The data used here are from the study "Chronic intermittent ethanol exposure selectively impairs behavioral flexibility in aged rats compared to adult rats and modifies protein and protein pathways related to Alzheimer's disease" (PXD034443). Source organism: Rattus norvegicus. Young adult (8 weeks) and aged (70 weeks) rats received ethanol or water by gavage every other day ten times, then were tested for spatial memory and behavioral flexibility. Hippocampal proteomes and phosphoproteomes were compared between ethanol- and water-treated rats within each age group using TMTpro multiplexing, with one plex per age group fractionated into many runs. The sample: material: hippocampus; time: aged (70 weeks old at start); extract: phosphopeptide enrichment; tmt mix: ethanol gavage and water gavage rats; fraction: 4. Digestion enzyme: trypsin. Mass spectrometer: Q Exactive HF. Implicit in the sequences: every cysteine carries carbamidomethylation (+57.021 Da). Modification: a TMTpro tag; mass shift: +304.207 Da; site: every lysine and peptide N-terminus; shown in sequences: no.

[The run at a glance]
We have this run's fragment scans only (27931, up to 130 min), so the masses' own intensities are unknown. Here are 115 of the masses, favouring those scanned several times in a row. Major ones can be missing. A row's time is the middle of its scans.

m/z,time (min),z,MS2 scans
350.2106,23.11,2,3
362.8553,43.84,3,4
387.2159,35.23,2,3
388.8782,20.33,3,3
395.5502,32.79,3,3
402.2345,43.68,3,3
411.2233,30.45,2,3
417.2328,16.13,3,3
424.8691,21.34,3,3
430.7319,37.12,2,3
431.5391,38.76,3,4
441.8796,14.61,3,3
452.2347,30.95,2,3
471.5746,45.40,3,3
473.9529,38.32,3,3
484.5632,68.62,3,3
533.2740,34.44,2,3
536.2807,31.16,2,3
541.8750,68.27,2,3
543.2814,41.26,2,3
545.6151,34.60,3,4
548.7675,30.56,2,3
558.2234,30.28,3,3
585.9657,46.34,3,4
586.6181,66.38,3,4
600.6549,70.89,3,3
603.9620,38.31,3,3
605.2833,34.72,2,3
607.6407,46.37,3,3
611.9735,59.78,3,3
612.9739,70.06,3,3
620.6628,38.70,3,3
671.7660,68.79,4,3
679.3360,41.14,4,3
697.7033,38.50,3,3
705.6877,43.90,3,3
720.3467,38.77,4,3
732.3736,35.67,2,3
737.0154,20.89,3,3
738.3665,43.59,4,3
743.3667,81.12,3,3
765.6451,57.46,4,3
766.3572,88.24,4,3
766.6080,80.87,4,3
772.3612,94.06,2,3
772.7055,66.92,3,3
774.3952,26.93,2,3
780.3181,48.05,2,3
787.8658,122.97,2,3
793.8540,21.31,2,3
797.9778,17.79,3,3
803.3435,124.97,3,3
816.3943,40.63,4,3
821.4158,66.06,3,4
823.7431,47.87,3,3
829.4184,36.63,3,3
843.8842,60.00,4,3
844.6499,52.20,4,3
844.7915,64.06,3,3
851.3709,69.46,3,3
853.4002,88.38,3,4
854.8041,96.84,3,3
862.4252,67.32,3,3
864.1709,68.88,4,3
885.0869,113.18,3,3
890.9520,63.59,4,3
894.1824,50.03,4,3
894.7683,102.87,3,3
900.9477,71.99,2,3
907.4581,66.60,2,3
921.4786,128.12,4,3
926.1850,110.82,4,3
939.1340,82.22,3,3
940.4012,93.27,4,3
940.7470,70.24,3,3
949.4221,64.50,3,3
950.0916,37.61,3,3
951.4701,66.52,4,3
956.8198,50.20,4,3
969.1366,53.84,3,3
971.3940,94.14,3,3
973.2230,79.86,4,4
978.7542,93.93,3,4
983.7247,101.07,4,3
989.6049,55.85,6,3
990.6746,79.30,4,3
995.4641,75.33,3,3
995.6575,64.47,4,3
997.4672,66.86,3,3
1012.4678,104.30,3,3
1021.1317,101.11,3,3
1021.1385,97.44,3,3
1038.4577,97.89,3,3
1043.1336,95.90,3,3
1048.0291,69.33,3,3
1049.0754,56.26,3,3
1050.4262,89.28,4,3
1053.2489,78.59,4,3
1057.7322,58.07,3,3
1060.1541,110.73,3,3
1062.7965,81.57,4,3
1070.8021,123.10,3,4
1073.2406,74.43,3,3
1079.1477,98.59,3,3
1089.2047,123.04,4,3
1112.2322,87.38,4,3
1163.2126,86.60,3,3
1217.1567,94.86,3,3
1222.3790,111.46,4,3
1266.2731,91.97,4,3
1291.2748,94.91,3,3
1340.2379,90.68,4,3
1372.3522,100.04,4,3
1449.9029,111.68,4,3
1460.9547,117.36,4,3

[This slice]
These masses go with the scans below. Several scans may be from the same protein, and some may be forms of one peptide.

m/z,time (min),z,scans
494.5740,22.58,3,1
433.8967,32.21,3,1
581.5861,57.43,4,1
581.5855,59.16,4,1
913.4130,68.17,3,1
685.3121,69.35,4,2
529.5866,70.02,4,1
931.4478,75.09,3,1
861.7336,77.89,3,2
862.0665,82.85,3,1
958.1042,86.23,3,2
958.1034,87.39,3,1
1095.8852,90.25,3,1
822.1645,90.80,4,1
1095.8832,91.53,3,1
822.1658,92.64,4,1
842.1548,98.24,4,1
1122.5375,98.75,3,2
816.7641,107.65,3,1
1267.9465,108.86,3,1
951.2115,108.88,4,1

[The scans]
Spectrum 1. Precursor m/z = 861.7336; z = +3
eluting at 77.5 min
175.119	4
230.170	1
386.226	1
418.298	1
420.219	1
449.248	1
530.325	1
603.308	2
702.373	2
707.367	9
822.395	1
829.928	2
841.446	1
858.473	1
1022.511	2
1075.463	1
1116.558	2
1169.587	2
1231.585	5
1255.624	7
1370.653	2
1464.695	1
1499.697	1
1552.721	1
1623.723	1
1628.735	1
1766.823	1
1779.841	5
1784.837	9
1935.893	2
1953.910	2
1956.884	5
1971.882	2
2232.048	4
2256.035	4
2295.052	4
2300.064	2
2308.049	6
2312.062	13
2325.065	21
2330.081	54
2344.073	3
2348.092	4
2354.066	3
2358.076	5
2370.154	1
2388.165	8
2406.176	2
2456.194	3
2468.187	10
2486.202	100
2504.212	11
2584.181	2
Assigned peaks: y1 = 175.119; y4 = 420.219; y7 = 707.367; y12 = 1255.624; y6-NH3 = 603.308; y16-NH3 = 1766.823; b3-H3PO4 = 530.325; b5-H3PO4 = 702.373; b6-H3PO4 = 858.473; b8-H3PO4 = 1116.558; b11-H3PO4 = 1464.695
Leading candidate: GVS[+79.9663]GDREENSFSLNSSISSAR
Posterior probability: 90%

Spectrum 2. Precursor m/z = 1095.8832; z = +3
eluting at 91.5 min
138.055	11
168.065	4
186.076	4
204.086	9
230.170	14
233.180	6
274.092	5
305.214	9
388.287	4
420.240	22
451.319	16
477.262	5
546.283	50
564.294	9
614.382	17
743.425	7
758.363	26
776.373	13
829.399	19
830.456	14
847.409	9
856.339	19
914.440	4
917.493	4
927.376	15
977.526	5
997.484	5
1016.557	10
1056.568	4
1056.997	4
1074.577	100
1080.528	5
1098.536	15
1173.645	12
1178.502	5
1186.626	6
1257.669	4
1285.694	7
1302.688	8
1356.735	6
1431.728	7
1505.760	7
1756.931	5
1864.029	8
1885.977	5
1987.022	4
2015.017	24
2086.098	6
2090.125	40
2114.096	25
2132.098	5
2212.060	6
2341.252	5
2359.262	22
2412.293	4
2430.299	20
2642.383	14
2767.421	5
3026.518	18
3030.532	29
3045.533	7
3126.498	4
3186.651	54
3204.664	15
Assigned peaks: y1 = 451.319; y2 = 614.382; y3 = 743.425; y4 = 830.456; y5 = 977.526; y6 = 1074.577; y7 = 1173.645; y8 = 1302.688; y9 = 1431.728; y10 = 1864.029; y12 = 2090.125; y15 = 2359.262; y16 = 2430.299; y18 = 2642.383; b1 = 420.240; b2 = 477.262; b5 = 856.339; b6 = 927.376; b14^2+ = 1056.997; b15 = 2212.060; y6-H2O = 1056.568; y15-H2O = 2341.252; y16-H2O = 2412.293; b3-H3PO4 = 546.283; b5-H3PO4 = 758.363; b6-H3PO4 = 829.399; b8-H3PO4 = 997.484; b9-H3PO4 = 1098.536; b9-H2O = 1178.502; b12-H3PO4 = 1756.931; b13-H3PO4 = 1885.977; b14-H3PO4 = 2015.017; b15-H3PO4 = 2114.096; int(PEKEE) = 917.493; int(PEKEEV) = 1016.557; cleaved tag = 305.214
Leading candidate: DGS[+79.9663]PDAPATPEKEEVPFSEYK
Posterior probability: 99%

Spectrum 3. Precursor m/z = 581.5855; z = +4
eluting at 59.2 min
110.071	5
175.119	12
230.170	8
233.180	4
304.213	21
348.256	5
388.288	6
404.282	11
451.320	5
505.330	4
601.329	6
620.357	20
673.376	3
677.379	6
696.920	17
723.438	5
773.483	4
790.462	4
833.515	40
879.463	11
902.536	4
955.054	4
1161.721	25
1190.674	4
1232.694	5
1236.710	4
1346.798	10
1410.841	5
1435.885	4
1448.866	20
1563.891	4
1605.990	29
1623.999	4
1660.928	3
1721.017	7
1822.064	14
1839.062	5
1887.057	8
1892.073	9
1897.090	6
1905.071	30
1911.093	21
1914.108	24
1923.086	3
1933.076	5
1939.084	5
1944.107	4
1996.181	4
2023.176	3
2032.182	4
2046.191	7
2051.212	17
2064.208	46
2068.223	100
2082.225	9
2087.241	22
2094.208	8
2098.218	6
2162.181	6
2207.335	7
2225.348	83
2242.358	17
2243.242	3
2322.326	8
Assigned peaks: y1 = 175.119; y2^2+ = 304.213; y4 = 833.515; b1 = 404.282; b2 = 505.330; b3 = 620.357; b4 = 677.379; b5 = 790.462; y5-H3PO4 = 902.536; y7-H3PO4 = 1435.885; y9-H3PO4 = 1605.990; y10-H3PO4 = 1721.017; y11-H3PO4 = 1822.064; b8-H3PO4^2+ = 696.920; b11-H3PO4 = 2051.212
Leading candidate: VTDGITKS[+79.9663]PEKR
Posterior probability: 98%

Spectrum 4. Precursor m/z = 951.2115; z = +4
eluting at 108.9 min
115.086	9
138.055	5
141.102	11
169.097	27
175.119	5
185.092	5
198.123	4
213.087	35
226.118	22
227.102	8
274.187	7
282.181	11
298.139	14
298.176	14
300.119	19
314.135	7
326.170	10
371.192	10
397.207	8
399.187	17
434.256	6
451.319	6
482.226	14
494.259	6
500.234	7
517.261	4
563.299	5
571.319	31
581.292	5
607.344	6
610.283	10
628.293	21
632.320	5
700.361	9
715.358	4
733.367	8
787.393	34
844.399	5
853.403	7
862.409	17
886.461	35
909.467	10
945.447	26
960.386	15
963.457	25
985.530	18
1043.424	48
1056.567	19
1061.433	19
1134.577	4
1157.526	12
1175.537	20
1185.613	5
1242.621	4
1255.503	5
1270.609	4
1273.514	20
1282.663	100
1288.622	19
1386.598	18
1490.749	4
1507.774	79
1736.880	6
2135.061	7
Assigned peaks: y1 = 175.119; y2 = 274.187; y5 = 571.319; y6 = 700.361; y7 = 787.393; y8 = 886.461; y9 = 985.530; y10 = 1056.567; y11 = 1185.613; y12 = 1282.663; y14 = 1507.774; y16 = 1736.880; y20 = 2135.061; b1 = 434.256; b2 = 563.299; b5 = 960.386; b6 = 1061.433; b8 = 1273.514; b9 = 1386.598; y14-NH3 = 1490.749; y17-H2O^2+ = 909.467; b3-H3PO4 = 632.320; b4-H3PO4 = 733.367; b5-H3PO4 = 862.409; b6-H3PO4 = 963.457; b6-H2O = 1043.424; b8-H3PO4 = 1175.537; b8-H2O = 1255.503; b9-H3PO4 = 1288.622; int(PA-CO) = 141.102; int(PA) = 169.097; int(PS) = 185.092; int(QP-CO) = 198.123; int(PD) = 213.087; int(QP) = 226.118; int(PE) = 227.102; int(IPA) = 282.181; int(PEA) = 298.139; int(IPS) = 298.176; int(PSD) = 300.119; int(TPD) = 314.135; int(PDI) = 326.170; int(DIPA) = 397.207; int(PSDV) = 399.187; int(PDIPA) = 494.259; int(PSDVT) = 500.234; int(PAIPSD) = 581.292; int(PDIPAI) = 607.344; int(PSDVTQ) = 628.293
Leading candidate: EES[+79.9663]TETPDIPAIPSDVTQPQPEAVVSEPAEVR
Posterior probability: 85%
Competing matches: EEST[+79.9663]ETPDIPAIPSDVTQPQPEAVVSEPAEVR 10%

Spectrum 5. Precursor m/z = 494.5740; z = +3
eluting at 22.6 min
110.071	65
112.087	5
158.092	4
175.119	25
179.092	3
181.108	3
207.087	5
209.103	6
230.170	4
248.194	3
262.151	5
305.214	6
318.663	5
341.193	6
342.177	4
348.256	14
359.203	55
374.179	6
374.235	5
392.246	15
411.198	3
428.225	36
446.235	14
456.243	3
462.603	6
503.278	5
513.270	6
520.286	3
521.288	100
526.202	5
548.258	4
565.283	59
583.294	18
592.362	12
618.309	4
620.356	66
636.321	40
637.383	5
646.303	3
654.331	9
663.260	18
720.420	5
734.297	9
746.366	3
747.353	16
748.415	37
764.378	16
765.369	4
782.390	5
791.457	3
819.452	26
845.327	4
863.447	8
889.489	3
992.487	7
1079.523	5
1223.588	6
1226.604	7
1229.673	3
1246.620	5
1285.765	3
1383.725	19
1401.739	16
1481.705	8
Assigned peaks: y1 = 175.119; y2 = 262.151; y3 = 359.203; y4 = 526.202; y5 = 663.260; y6 = 734.297; b1 = 392.246; b2 = 521.288; b3 = 620.356; b4 = 748.415; b5 = 819.452; y1-NH3 = 158.092; y3-H2O = 341.193; y3-NH3 = 342.177; y4-H3PO4 = 428.225; y5-H3PO4 = 565.283; y6-H3PO4 = 636.321; y6-H3PO4^2+ = 318.663; y7-H3PO4 = 764.378; y7-NH3 = 845.327; y8-H3PO4 = 863.447; y9-H3PO4 = 992.487; b2-H2O = 503.278; b7-H3PO4^2+ = 513.270; a3 = 592.362; a4 = 720.420; a5 = 791.457; parent = 1481.705; int(AH-CO) = 181.108; int(AH) = 209.103; imm H = 110.071; imm R-NH3 = 112.087; cleaved tag = 305.214
Leading candidate: SEVQAHS[+79.9663]PSR
Posterior probability: 99%

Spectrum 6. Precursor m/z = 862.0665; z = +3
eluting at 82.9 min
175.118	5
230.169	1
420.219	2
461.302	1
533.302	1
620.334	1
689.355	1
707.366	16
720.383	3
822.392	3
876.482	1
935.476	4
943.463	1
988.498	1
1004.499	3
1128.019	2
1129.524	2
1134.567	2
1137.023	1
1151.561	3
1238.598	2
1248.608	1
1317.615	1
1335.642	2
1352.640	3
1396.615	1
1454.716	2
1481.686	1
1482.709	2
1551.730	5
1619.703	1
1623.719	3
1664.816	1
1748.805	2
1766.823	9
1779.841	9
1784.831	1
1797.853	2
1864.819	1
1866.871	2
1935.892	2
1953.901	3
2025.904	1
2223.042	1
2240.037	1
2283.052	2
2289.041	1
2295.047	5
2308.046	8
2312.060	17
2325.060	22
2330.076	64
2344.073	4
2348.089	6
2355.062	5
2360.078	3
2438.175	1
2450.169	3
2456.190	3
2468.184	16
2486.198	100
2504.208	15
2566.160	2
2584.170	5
Against scan 1, the neutral mass is about 1.00 Da heavier. The peaks in common include scan 1's y1, y4 and y7.
Assigned peaks: y1 = 175.118; y4 = 420.219; y5 = 533.302; y6 = 620.334; y7 = 707.366; y8 = 822.392; y9 = 935.476; b2 = 461.302; b5 = 720.383; b6 = 876.482; b8 = 1134.567; b9 = 1248.608; b10 = 1335.642; b11 = 1482.709; y7-H2O = 689.355; y10-H3PO4 = 1004.499; y11-H3PO4 = 1151.561; y12-H3PO4 = 1238.598; y13-H3PO4 = 1352.640; y14-H3PO4 = 1481.686; y16-H3PO4 = 1766.823; y19-H3PO4 = 2025.904; b7-NH3 = 988.498; b12-H3PO4 = 1551.730; b13-H3PO4 = 1664.816; b14-H3PO4 = 1779.841; b15-H3PO4 = 1866.871; b16-H3PO4 = 1953.901; a11 = 1454.716; parent = 2584.170
Leading candidate: GVSGDREENSFS[+79.9663]LN[+0.9840]SSISSAR
Posterior probability: 90%

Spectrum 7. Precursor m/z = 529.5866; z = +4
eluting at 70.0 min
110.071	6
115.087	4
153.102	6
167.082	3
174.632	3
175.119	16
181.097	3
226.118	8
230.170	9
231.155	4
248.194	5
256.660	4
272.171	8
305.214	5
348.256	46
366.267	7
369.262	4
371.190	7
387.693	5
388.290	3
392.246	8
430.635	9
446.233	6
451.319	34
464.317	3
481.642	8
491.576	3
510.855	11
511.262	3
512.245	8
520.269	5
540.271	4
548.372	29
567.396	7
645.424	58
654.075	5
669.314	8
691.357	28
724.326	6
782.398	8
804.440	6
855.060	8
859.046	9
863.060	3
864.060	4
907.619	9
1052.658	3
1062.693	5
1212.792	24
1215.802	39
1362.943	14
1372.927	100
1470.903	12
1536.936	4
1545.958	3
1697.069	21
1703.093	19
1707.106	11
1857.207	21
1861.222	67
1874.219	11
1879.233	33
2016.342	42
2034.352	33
Assigned peaks: y1 = 451.319; y2 = 548.372; y3 = 645.424; b1^2+ = 369.262; b3 = 907.619; b4^2+ = 510.855; b5^2+ = 567.396; b6^3+ = 430.635; b7 = 1470.903; b7-H3PO4 = 1372.927; cleaved tag = 305.214
Leading candidate: KVAIIRT[+79.9663]PPK
Posterior probability: 99%

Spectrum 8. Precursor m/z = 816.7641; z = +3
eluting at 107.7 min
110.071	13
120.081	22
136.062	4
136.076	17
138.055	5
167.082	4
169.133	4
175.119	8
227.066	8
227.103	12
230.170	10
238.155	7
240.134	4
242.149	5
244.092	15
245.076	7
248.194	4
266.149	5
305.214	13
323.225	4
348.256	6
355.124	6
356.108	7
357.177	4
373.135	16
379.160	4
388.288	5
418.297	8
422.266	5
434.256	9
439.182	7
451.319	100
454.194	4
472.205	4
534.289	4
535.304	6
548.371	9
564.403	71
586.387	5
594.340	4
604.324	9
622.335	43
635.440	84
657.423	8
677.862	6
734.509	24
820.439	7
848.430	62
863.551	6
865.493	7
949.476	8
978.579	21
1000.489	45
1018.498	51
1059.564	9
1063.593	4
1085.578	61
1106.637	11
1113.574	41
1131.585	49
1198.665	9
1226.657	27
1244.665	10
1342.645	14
Assigned peaks: y1 = 451.319; y2 = 564.403; y3 = 635.440; y4 = 734.509; y5 = 863.551; y6 = 978.579; y7 = 1106.637; b1 = 434.256; b2 = 535.304; b3 = 622.335; b5 = 848.430; b6 = 949.476; b9 = 1342.645; b3-H2O = 604.324; b7-H3PO4 = 1018.498; b8-H3PO4 = 1131.585; b9-H3PO4 = 1244.665; a3 = 594.340; a5 = 820.439; int(DE-H2O) = 227.066; int(PE) = 227.103; int(IQ) = 242.149; int(QD) = 244.092; int(DE) = 245.076; int(QDE-H2O) = 355.124; int(IQD) = 357.177; int(QDE) = 373.135; int(QDEV) = 472.205; cleaved tag = 305.214
Leading candidate: ETSPETS[+79.9663]LIQDEVALK
Posterior probability: 95%

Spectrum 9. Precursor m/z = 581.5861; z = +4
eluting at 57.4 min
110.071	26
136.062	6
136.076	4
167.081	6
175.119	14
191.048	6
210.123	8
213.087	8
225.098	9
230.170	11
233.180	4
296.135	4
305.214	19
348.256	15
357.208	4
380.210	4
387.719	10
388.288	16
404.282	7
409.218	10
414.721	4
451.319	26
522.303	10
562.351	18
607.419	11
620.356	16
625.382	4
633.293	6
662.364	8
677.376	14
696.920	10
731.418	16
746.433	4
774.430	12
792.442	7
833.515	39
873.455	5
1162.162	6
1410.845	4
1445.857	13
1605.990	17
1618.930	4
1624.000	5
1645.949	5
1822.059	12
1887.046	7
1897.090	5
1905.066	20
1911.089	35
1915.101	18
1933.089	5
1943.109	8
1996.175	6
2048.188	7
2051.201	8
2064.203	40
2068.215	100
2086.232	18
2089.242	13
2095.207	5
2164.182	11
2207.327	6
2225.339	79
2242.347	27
The same precursor as scan 3, but 2 min earlier. Shared peaks include that scan's b1, b3, b4, y1 and y4.
Assigned peaks: y1 = 175.119; y2 = 607.419; y4 = 833.515; b1 = 404.282; b3 = 620.356; b4 = 677.376; y9-H3PO4 = 1605.990; y11-H3PO4 = 1822.059; b8-H3PO4^2+ = 696.920; b10-H3PO4 = 1618.930; parent^2+ = 1162.162; cleaved tag = 305.214
Leading candidate: VTDGITKS[+79.9663]PEKR
Posterior probability: 90%
Competing matches: VTDGIT[+79.9663]KSPEKR 5%

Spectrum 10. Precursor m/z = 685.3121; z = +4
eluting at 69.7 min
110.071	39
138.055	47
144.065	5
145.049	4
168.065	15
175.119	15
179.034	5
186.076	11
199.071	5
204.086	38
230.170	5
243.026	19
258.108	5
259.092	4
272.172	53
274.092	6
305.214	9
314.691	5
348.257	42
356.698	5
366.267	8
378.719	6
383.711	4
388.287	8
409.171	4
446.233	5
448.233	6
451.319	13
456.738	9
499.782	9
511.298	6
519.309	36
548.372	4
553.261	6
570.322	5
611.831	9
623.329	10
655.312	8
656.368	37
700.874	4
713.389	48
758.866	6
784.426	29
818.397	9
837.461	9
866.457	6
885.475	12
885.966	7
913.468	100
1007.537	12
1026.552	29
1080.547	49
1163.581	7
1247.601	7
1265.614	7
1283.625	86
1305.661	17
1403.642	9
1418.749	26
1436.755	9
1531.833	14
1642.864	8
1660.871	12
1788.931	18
Assigned peaks: y1 = 175.119; y2 = 272.172; b2 = 519.309; b3 = 656.368; b4 = 713.389; b5 = 784.426; b6 = 913.468; b7 = 1026.552; b8^2+ = 570.322; y5-H3PO4 = 511.298; y10-H3PO4^2+ = 553.261; b5-H2O^2+ = 383.711; b6-H2O^2+ = 448.233; a6 = 885.475; int(GAE) = 258.108; imm H = 110.071; cleaved tag = 305.214
Leading candidate: VDHGAEIITQS[+79.9663]PS[+79.9663]RSSVAS[+79.9663]PR
Posterior probability: 25%
Competing matches: VDHGAEIITQS[+79.9663]PSRS[+79.9663]SVAS[+79.9663]PR 25%; VDHGAEIITQS[+79.9663]PSRSS[+79.9663]VAS[+79.9663]PR 25%; VDHGAEIIT[+79.9663]QSPS[+79.9663]RSSVAS[+79.9663]PR 5%

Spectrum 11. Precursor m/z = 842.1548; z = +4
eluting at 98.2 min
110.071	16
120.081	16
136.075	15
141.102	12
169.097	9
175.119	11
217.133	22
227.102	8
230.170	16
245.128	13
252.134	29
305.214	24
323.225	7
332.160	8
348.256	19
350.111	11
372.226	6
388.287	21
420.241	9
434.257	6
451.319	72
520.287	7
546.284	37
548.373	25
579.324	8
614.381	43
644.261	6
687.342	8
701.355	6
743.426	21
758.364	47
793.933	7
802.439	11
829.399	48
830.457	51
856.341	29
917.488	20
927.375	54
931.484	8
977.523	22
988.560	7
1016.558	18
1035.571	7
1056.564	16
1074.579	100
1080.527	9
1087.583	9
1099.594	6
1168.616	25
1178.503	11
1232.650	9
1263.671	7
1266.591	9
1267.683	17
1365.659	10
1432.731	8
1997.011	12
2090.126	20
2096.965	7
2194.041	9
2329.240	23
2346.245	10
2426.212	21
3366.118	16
Relative to scan 2, the neutral mass is about 79.96 Da heavier. Recurring here: scan 2's b6, y1, y2, y3, y4, y5, y6 and y12.
Assigned peaks: y1 = 451.319; y2 = 614.381; y3 = 743.426; y4 = 830.457; y5 = 977.523; y6 = 1074.579; y12 = 2090.126; b1 = 420.241; b3 = 644.261; b5 = 856.341; b6 = 927.375; y6-H2O = 1056.564; b3-H3PO4 = 546.284; b5-H3PO4 = 758.364; b6-H3PO4 = 829.399; b9-H3PO4 = 1178.503; b15-H3PO4 = 2194.041; int(AP-CO) = 141.102; int(AP) = 169.097; int(PF-CO) = 217.133; int(PE) = 227.102; int(PF) = 245.128; int(PFS) = 332.160; int(PAT[+79.9663]) = 350.111; int(PEKEE) = 917.488; int(PEKEEV) = 1016.558; imm F = 120.081; imm Y = 136.075; cleaved tag = 305.214
Leading candidate: DGS[+79.9663]PDAPAT[+79.9663]PEKEEVPFSEYK
Posterior probability: 99%

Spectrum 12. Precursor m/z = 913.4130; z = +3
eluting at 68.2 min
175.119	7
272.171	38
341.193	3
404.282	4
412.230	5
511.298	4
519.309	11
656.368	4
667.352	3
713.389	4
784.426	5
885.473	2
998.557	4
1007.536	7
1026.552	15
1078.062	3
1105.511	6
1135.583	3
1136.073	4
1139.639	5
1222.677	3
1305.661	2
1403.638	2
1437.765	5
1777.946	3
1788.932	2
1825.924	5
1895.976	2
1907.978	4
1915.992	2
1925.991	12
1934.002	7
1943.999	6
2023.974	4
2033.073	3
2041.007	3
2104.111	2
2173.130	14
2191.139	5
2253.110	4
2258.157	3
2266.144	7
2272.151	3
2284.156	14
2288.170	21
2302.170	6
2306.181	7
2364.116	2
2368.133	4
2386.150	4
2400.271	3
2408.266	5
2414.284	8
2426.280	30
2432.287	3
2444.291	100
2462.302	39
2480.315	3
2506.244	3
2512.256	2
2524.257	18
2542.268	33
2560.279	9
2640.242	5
Assigned peaks: y1 = 175.119; y2 = 272.171; b1 = 404.282; b2 = 519.309; b3 = 656.368; b4 = 713.389; b5 = 784.426; b7 = 1026.552; b8 = 1139.639; y3-H3PO4 = 341.193; y4-H3PO4 = 412.230; y5-H3PO4 = 511.298; y10-H3PO4 = 1105.511; b9-H2O = 1222.677; b11-H3PO4 = 1437.765; b14-H3PO4 = 1777.946; a7 = 998.557
Leading candidate: VDHGAEIITQS[+79.9663]PSRS[+79.9663]SVAS[+79.9663]PR
Posterior probability: 35%
Competing matches: VDHGAEIITQS[+79.9663]PSRSS[+79.9663]VAS[+79.9663]PR 35%; VDHGAEIITQS[+79.9663]PS[+79.9663]RSSVAS[+79.9663]PR 20%

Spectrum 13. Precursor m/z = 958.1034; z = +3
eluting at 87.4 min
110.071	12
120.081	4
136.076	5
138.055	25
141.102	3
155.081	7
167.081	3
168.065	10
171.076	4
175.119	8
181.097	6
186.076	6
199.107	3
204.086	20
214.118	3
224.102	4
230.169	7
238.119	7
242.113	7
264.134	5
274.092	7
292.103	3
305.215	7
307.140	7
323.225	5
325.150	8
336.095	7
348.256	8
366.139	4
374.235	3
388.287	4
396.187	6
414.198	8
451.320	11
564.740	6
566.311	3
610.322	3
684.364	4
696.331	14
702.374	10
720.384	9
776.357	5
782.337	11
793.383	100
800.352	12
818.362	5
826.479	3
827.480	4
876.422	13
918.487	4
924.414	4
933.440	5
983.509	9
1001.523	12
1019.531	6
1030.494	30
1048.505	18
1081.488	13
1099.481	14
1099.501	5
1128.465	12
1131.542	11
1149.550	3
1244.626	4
Assigned peaks: y1 = 175.119; y6 = 696.331; y7 = 793.383; y10 = 1128.465; y10^2+ = 564.740; b5 = 818.362; y7-NH3 = 776.357; y8-H3PO4 = 876.422; y9-H3PO4 = 933.440; y10-H3PO4 = 1030.494; y11-H3PO4 = 1131.542; y12-H3PO4 = 1244.626; b5-H3PO4 = 720.384; b5-H2O = 800.352; b7-H3PO4 = 918.487; b8-H3PO4 = 1019.531; b8-H2O = 1099.501; int(PG) = 155.081; int(TP-H2O) = 181.097; int(TP) = 199.107; int(PGS-H2O) = 224.102; int(PGS) = 242.113; int(PGT[+79.9663]) = 336.095; int(PGSTA) = 414.198; imm Y = 136.076; cleaved tag = 305.215
Leading candidate: S[+79.9663]GTSTPTTPGSTAITPGT[+79.9663]PPSYSSR
Posterior probability: 45%
Competing matches: SGTST[+79.9663]PTTPGSTAITPGT[+79.9663]PPSYSSR 20%; SGTS[+79.9663]TPTTPGSTAITPGT[+79.9663]PPSYSSR 10%; SGT[+79.9663]STPTTPGSTAITPGT[+79.9663]PPSYSSR 10%

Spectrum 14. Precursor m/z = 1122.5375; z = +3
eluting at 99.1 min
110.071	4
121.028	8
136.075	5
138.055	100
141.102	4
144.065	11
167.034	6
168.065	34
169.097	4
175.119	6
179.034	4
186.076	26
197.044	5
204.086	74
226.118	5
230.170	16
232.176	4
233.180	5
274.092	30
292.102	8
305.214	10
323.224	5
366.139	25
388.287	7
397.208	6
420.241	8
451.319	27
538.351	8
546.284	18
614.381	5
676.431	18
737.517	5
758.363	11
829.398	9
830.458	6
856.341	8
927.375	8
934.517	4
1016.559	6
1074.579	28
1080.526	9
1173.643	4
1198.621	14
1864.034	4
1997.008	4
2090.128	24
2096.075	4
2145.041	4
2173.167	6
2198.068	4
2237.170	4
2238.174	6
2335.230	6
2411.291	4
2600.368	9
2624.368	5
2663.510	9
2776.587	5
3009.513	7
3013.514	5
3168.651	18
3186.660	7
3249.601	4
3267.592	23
Same neutral mass as scan 11, in a different charge state. Recurring here: that scan's b1, b5, b6, y1, y2, y4, y6 and y12.
Assigned peaks: y1 = 451.319; y2 = 614.381; y4 = 830.458; y6 = 1074.579; y7 = 1173.643; y10 = 1864.034; y12 = 2090.128; b1 = 420.241; b5 = 856.341; b6 = 927.375; y13-H3PO4 = 2173.167; y18-H3PO4 = 2624.368; b3-H3PO4 = 546.284; b5-H3PO4 = 758.363; b6-H3PO4 = 829.398; int(PEKEEV) = 1016.559; imm Y = 136.075; cleaved tag = 305.214
Leading candidate: DGS[+79.9663]PDAPAT[+79.9663]PEKEEVPFSEYK
Posterior probability: 99%

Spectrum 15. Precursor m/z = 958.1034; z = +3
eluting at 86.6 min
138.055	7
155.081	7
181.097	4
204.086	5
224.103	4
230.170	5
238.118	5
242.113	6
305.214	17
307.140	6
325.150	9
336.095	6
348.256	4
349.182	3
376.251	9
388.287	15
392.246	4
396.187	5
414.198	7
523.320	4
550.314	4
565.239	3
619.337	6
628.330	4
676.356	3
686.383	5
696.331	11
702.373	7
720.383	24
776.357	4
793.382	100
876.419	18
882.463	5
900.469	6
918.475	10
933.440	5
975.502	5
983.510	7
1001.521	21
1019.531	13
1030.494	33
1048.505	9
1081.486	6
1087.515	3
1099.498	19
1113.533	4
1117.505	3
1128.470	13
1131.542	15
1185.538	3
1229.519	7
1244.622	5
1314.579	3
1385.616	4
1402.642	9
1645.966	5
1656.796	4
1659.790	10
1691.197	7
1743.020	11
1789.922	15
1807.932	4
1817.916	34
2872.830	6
Assigned peaks: y3 = 349.182; y6 = 696.331; y7 = 793.382; y10 = 1128.470; y11 = 1229.519; b1 = 392.246; b3 = 550.314; b8 = 1117.505; y7-NH3 = 776.357; y8-H3PO4 = 876.419; y9-H3PO4 = 933.440; y10-H3PO4 = 1030.494; y11-H3PO4 = 1131.542; y12-H3PO4 = 1244.622; b4-H2O = 619.337; b5-H3PO4 = 720.383; b7-H3PO4 = 918.475; b8-H3PO4 = 1019.531; b8-H2O = 1099.498; int(PG) = 155.081; int(PGS-H2O) = 224.103; int(PGS) = 242.113; int(PGT[+79.9663]) = 336.095; int(PGSTA) = 414.198; cleaved tag = 305.214
Leading candidate: SGTST[+79.9663]PTTPGSTAITPGT[+79.9663]PPSYSSR
Posterior probability: 50%
Competing matches: SGTS[+79.9663]TPTTPGSTAITPGT[+79.9663]PPSYSSR 45%

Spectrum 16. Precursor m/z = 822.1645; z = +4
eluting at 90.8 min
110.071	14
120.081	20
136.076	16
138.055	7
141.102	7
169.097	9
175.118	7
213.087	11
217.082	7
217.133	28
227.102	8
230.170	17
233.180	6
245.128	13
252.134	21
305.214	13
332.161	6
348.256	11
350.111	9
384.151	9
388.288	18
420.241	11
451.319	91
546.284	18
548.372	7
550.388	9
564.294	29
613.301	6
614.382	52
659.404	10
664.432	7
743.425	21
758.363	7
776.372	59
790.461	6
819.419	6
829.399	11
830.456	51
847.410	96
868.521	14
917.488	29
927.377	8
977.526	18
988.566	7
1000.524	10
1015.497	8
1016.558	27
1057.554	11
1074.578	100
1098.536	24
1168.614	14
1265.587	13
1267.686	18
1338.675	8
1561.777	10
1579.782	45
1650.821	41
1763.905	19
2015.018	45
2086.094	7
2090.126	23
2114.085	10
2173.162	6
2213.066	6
Same neutral mass as scan 2, in a different charge state. A modification may sit on another residue here, which would move the fragments between the two sites. Shared peaks include that scan's b1, y1, y2, y3, y4, y5, y6 and y12.
Assigned peaks: y1 = 451.319; y2 = 614.382; y3 = 743.425; y4 = 830.456; y5 = 977.526; y6 = 1074.578; y12 = 2090.126; b1 = 420.241; b3 = 564.294; b5 = 776.372; b6 = 847.410; b8 = 1015.497; y6-NH3 = 1057.554; y13-H3PO4 = 2173.162; b3-H2O = 546.284; b5-H2O = 758.363; b6-H2O = 829.399; b9-H3PO4 = 1098.536; b14-H3PO4 = 2015.018; b15-H3PO4 = 2114.085; a6 = 819.419; int(AP-CO) = 141.102; int(AP) = 169.097; int(PD) = 213.087; int(SE) = 217.082; int(PF-CO) = 217.133; int(PE) = 227.102; int(PF) = 245.128; int(PFS) = 332.161; int(PAT[+79.9663]) = 350.111; int(PEK) = 659.404; int(KEEV) = 790.461; int(PEKEE) = 917.488; int(PEKEEV) = 1016.558; imm F = 120.081; imm Y = 136.076; cleaved tag = 305.214
Leading candidate: DGSPDAPAT[+79.9663]PEKEEVPFSEYK
Posterior probability: 99%

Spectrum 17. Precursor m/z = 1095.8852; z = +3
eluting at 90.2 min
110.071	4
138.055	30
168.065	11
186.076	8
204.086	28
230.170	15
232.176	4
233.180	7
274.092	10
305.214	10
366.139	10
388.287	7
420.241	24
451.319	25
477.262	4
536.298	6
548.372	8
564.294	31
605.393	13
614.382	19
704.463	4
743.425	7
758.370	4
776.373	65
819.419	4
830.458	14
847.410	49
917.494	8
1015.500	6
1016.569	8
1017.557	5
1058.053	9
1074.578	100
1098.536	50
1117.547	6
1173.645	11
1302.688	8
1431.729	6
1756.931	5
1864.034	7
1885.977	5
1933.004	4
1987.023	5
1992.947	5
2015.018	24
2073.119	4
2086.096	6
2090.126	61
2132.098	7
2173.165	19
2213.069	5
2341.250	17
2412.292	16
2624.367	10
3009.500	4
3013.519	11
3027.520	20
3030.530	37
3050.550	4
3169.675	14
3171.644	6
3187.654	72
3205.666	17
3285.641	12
The same neutral mass as scan 16, in a different charge state. Shared peaks include scan 16's b6, b8, y1, y2, y3, y4, y6 and y12.
Assigned peaks: y1 = 451.319; y2 = 614.382; y3 = 743.425; y4 = 830.458; y6 = 1074.578; y7 = 1173.645; y8 = 1302.688; y9 = 1431.729; y10 = 1864.034; y12 = 2090.126; b1 = 420.241; b2 = 477.262; b3 = 564.294; b5 = 776.373; b6 = 847.410; b8 = 1015.500; y13-H3PO4 = 2173.165; y15-H3PO4 = 2341.250; y16-H3PO4 = 2412.292; y18-H3PO4 = 2624.367; b5-H2O = 758.370; b9-H3PO4 = 1098.536; b12-H3PO4 = 1756.931; b13-H3PO4 = 1885.977; b14-H3PO4 = 2015.018; a3 = 536.298; a6 = 819.419; parent = 3285.641; int(PEKEE) = 917.494; cleaved tag = 305.214
Leading candidate: DGSPDAPAT[+79.9663]PEKEEVPFSEYK
Posterior probability: 99%

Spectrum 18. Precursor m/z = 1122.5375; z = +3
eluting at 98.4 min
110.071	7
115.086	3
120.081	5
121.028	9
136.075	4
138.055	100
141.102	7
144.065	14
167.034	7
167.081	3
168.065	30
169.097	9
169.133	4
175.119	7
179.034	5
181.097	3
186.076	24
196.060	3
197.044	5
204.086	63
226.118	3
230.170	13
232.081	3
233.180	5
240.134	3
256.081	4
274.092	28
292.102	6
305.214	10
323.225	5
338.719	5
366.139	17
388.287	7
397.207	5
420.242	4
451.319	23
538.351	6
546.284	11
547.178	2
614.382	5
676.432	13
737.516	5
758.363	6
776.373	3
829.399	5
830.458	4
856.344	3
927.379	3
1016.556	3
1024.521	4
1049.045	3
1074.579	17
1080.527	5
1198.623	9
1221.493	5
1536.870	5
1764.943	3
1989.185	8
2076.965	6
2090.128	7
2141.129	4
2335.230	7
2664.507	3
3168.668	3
Same precursor as scan 14. Shared peaks include scan 14's b1, b5, b6, y1, y2, y4, y6 and y12.
Assigned peaks: y1 = 451.319; y2 = 614.382; y4 = 830.458; y6 = 1074.579; y12 = 2090.128; b1 = 420.242; b5 = 856.344; b6 = 927.379; b3-H3PO4 = 546.284; b5-H3PO4 = 758.363; b6-H3PO4 = 829.399; imm F = 120.081; imm Y = 136.075; cleaved tag = 305.214
Leading candidate: DGS[+79.9663]PDAPAT[+79.9663]PEKEEVPFSEYK
Posterior probability: 90%

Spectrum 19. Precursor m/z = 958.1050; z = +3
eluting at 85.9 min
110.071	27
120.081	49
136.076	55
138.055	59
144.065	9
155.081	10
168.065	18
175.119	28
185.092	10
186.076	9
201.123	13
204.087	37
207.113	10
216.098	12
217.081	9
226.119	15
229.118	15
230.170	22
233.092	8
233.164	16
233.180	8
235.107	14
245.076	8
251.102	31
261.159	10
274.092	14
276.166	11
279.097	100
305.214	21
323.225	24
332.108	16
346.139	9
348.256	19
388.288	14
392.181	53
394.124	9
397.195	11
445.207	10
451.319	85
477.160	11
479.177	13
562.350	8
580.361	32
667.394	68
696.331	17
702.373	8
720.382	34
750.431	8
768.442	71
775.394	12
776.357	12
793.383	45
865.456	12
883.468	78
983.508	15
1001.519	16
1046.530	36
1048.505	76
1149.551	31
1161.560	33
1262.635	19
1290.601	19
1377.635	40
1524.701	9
Assigned peaks: y1 = 175.119; y6 = 696.331; y7 = 793.383; y7^2+ = 397.195; y10 = 1048.505; y11 = 1149.551; y12 = 1262.635; y7-NH3 = 776.357; b5-H3PO4 = 720.382; int(PPSY) = 445.207; imm Y = 136.076; cleaved tag = 305.214
Leading candidate: SGTST[+79.9663]PTT[+79.9663]PGSTAITPGTPPSYSSR
Posterior probability: 35%
Competing matches: SGTS[+79.9663]TPTT[+79.9663]PGSTAITPGTPPSYSSR 15%; SGTST[+79.9663]PT[+79.9663]TPGSTAITPGTPPSYSSR 5%; SGTST[+79.9663]PTTPGS[+79.9663]TAITPGTPPSYSSR 5%

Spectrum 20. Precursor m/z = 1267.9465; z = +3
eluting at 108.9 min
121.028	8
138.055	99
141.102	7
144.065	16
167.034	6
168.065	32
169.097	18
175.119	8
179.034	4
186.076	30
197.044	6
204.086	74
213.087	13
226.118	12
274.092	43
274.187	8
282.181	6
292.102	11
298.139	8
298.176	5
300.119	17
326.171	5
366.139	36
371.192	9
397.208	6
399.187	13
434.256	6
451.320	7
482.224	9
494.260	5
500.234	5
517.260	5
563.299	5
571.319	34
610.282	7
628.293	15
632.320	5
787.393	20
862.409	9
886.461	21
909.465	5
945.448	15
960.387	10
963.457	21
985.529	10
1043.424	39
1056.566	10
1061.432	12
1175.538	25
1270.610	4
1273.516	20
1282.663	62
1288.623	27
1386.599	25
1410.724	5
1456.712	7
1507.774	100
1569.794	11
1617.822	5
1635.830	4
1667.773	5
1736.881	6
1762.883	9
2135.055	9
The same neutral mass as scan 4, in a different charge state and at about the same time. The peaks in common include scan 4's y7, y8, y9, y10, y12, y14, y16 and y20.
Assigned peaks: y1 = 175.119; y2 = 274.187; y5 = 571.319; y7 = 787.393; y8 = 886.461; y9 = 985.529; y10 = 1056.566; y12 = 1282.663; y13 = 1410.724; y14 = 1507.774; y15 = 1635.830; y16 = 1736.881; y20 = 2135.055; b1 = 434.256; b2 = 563.299; b5 = 960.387; b6 = 1061.432; b8 = 1273.516; b9 = 1386.599; b12 = 1667.773; y15-H2O = 1617.822; y17-H2O^2+ = 909.465; b3-H3PO4 = 632.320; b5-H3PO4 = 862.409; b6-H3PO4 = 963.457; b6-H2O = 1043.424; b8-H3PO4 = 1175.538; b9-H3PO4 = 1288.623; b11-H3PO4 = 1456.712; b12-H3PO4 = 1569.794; int(PA-CO) = 141.102; int(PA) = 169.097; int(PD) = 213.087; int(QP) = 226.118; int(IPA) = 282.181; int(PEA) = 298.139; int(IPS) = 298.176; int(PSD) = 300.119; int(PDI) = 326.171; int(DIPA) = 397.208; int(PSDV) = 399.187; int(PDIPA) = 494.260; int(PSDVT) = 500.234; int(PSDVTQ) = 628.293
Leading candidate: EES[+79.9663]TETPDIPAIPSDVTQPQPEAVVSEPAEVR
Posterior probability: 80%
Competing matches: EEST[+79.9663]ETPDIPAIPSDVTQPQPEAVVSEPAEVR 20%

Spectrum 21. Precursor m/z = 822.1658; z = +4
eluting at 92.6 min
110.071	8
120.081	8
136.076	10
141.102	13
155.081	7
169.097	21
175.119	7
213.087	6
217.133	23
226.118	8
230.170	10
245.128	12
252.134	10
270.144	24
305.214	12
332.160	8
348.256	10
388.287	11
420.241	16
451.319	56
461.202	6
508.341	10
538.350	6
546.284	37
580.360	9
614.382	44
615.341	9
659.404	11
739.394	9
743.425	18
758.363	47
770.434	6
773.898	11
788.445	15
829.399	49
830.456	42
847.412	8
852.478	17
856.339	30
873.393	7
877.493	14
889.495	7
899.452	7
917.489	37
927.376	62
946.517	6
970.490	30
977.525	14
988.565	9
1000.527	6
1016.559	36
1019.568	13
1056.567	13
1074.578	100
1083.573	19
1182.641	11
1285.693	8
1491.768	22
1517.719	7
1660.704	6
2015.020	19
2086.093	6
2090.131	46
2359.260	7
Same neutral mass as scan 17, at another charge, but 2 min later. A modification may sit on another residue here, which would move the fragments between the two sites. Recurring here: that scan's b1, y1, y2, y3, y4, y6 and y12.
Assigned peaks: y1 = 451.319; y2 = 614.382; y3 = 743.425; y4 = 830.456; y5 = 977.525; y6 = 1074.578; y12 = 2090.131; y15 = 2359.260; b1 = 420.241; b5 = 856.339; b6 = 927.376; y6-H2O = 1056.567; b3-H3PO4 = 546.284; b5-H3PO4 = 758.363; b6-H3PO4 = 829.399; b14-H3PO4 = 2015.020; int(AP-CO) = 141.102; int(AP) = 169.097; int(PD) = 213.087; int(PF-CO) = 217.133; int(PF) = 245.128; int(PAT-H2O) = 252.134; int(PAT) = 270.144; int(PFS) = 332.160; int(PFSE) = 461.202; int(PEK) = 659.404; int(PEKE) = 788.445; int(PEKEE) = 917.489; int(PEKEEV) = 1016.559; imm F = 120.081; imm Y = 136.076; cleaved tag = 305.214
Leading candidate: DGS[+79.9663]PDAPATPEKEEVPFSEYK
Posterior probability: 99%

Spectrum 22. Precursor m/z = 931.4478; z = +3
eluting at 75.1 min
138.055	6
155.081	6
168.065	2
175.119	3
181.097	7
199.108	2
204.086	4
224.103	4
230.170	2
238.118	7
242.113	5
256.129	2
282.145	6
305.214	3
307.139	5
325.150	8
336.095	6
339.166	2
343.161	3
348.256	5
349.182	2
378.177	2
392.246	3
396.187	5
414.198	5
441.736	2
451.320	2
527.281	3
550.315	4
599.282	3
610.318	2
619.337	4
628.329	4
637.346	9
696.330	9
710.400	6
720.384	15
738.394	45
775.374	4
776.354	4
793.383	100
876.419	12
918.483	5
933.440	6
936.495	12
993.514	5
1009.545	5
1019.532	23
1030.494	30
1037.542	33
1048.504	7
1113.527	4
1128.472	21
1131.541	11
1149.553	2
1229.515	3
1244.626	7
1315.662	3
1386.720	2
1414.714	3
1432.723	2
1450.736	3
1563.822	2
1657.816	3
Assigned peaks: y1 = 175.119; y3 = 349.182; y5 = 599.282; y6 = 696.330; y7 = 793.383; y10 = 1128.472; y11 = 1229.515; b1 = 392.246; b3 = 550.315; b4 = 637.346; b5 = 738.394; b7 = 936.495; b8 = 1037.542; b13 = 1450.736; b14 = 1563.822; y7-H2O = 775.374; y7-NH3 = 776.354; y8-H3PO4 = 876.419; y9-H3PO4 = 933.440; y10-H3PO4 = 1030.494; y11-H3PO4 = 1131.541; y12-H3PO4 = 1244.626; y13-H3PO4 = 1315.662; y17-H3PO4 = 1657.816; b4-H2O = 619.337; b5-H2O = 720.384; b7-H2O = 918.483; b8-H2O = 1019.532; b13-H2O = 1432.723; a5 = 710.400; a8 = 1009.545; int(PG) = 155.081; int(TP-H2O) = 181.097; int(TP) = 199.108; int(PGS-H2O) = 224.103; int(TPG-H2O) = 238.118; int(PGS) = 242.113; int(TPG) = 256.129; int(PPS) = 282.145; int(PGT[+79.9663]) = 336.095; int(TPGS) = 343.161; int(PGSTA) = 414.198; int(PGSTAI) = 527.281; cleaved tag = 305.214
Leading candidate: SGTSTPTTPGSTAITPGT[+79.9663]PPSYSSR
Posterior probability: 99%

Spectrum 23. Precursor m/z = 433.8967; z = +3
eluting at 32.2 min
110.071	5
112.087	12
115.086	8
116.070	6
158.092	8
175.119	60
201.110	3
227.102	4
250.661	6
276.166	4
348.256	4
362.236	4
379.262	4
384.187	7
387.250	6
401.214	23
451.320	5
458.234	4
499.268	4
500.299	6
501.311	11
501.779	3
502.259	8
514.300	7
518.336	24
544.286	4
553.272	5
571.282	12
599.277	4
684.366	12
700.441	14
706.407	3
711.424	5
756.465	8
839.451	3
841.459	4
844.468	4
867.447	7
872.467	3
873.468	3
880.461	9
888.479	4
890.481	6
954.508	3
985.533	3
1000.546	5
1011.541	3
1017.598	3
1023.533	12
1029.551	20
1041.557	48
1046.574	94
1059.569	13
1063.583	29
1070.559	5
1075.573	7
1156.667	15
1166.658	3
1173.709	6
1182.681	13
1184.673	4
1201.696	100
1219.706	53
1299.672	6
Assigned peaks: y1 = 175.119; y3 = 401.214; y3^2+ = 201.110; y4 = 502.259; b1 = 362.236; b2 = 518.336; y1-NH3 = 158.092; y3-NH3 = 384.187; y5-H3PO4 = 571.282; y6-H3PO4 = 684.366; b2-NH3 = 501.311; b4-H3PO4 = 700.441; b7-H3PO4^2+ = 514.300; parent = 1299.672; imm R-NH3 = 112.087
Leading candidate: GRIS[+79.9663]TPER
Posterior probability: 90%
Competing matches: GRIST[+79.9663]PER 5%

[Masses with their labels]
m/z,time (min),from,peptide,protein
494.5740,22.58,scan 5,SEVQAHS[+79.9663]PSR,Map2
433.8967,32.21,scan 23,GRIS[+79.9663]TPER (site uncertain),Map2
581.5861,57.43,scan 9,VTDGITKS[+79.9663]PEKR (site uncertain),Map2
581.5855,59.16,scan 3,VTDGITKS[+79.9663]PEKR,Map2
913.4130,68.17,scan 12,VDHGAEIITQS[+79.9663]PSRS[+79.9663]SVAS[+79.9663]PR (site uncertain),Map2
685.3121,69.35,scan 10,VDHGAEIITQS[+79.9663]PS[+79.9663]RSSVAS[+79.9663]PR (only a guess),"Map2, if the peptide is right"
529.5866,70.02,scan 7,KVAIIRT[+79.9663]PPK,Map2
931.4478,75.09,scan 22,SGTSTPTTPGSTAITPGT[+79.9663]PPSYSSR,Map2
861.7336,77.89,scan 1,GVS[+79.9663]GDREENSFSLNSSISSAR,Map2
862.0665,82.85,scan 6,GVSGDREENSFS[+79.9663]LN[+0.9840]SSISSAR,Map2
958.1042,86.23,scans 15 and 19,SGTST[+79.9663]PTTPGSTAITPGT[+79.9663]PPSYSSR (site uncertain),Map2
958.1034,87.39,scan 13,S[+79.9663]GTSTPTTPGSTAITPGT[+79.9663]PPSYSSR (site uncertain),Map2
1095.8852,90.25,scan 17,DGSPDAPAT[+79.9663]PEKEEVPFSEYK,Map2
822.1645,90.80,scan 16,DGSPDAPAT[+79.9663]PEKEEVPFSEYK,Map2
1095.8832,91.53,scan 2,DGS[+79.9663]PDAPATPEKEEVPFSEYK,Map2
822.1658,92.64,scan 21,DGS[+79.9663]PDAPATPEKEEVPFSEYK,Map2
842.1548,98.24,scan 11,DGS[+79.9663]PDAPAT[+79.9663]PEKEEVPFSEYK,Map2
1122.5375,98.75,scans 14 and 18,DGS[+79.9663]PDAPAT[+79.9663]PEKEEVPFSEYK,Map2
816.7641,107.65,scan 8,ETSPETS[+79.9663]LIQDEVALK,Map2
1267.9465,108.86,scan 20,EES[+79.9663]TETPDIPAIPSDVTQPQPEAVVSEPAEVR (site uncertain),Map2
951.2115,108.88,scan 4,EES[+79.9663]TETPDIPAIPSDVTQPQPEAVVSEPAEVR (site uncertain),Map2

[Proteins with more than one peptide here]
- Scans 1, 2, 3, 4, 5, 6, 7, 8, 9, 11, 12, 13, 14, 15, 16, 17, 18, 20, 21, 22 and 23: 10 peptides of Microtubule-associated protein 2 (Map2, P15146). These scans cover residues 1160-1175, 1209-1240, 1351-1371, 1442-1449, 1481-1490, 1534-1545, 1560-1580, 1594-1618, 1646-1655 and 1806-1826 of its 1861 residues. Scans 10 and 19 may belong here too.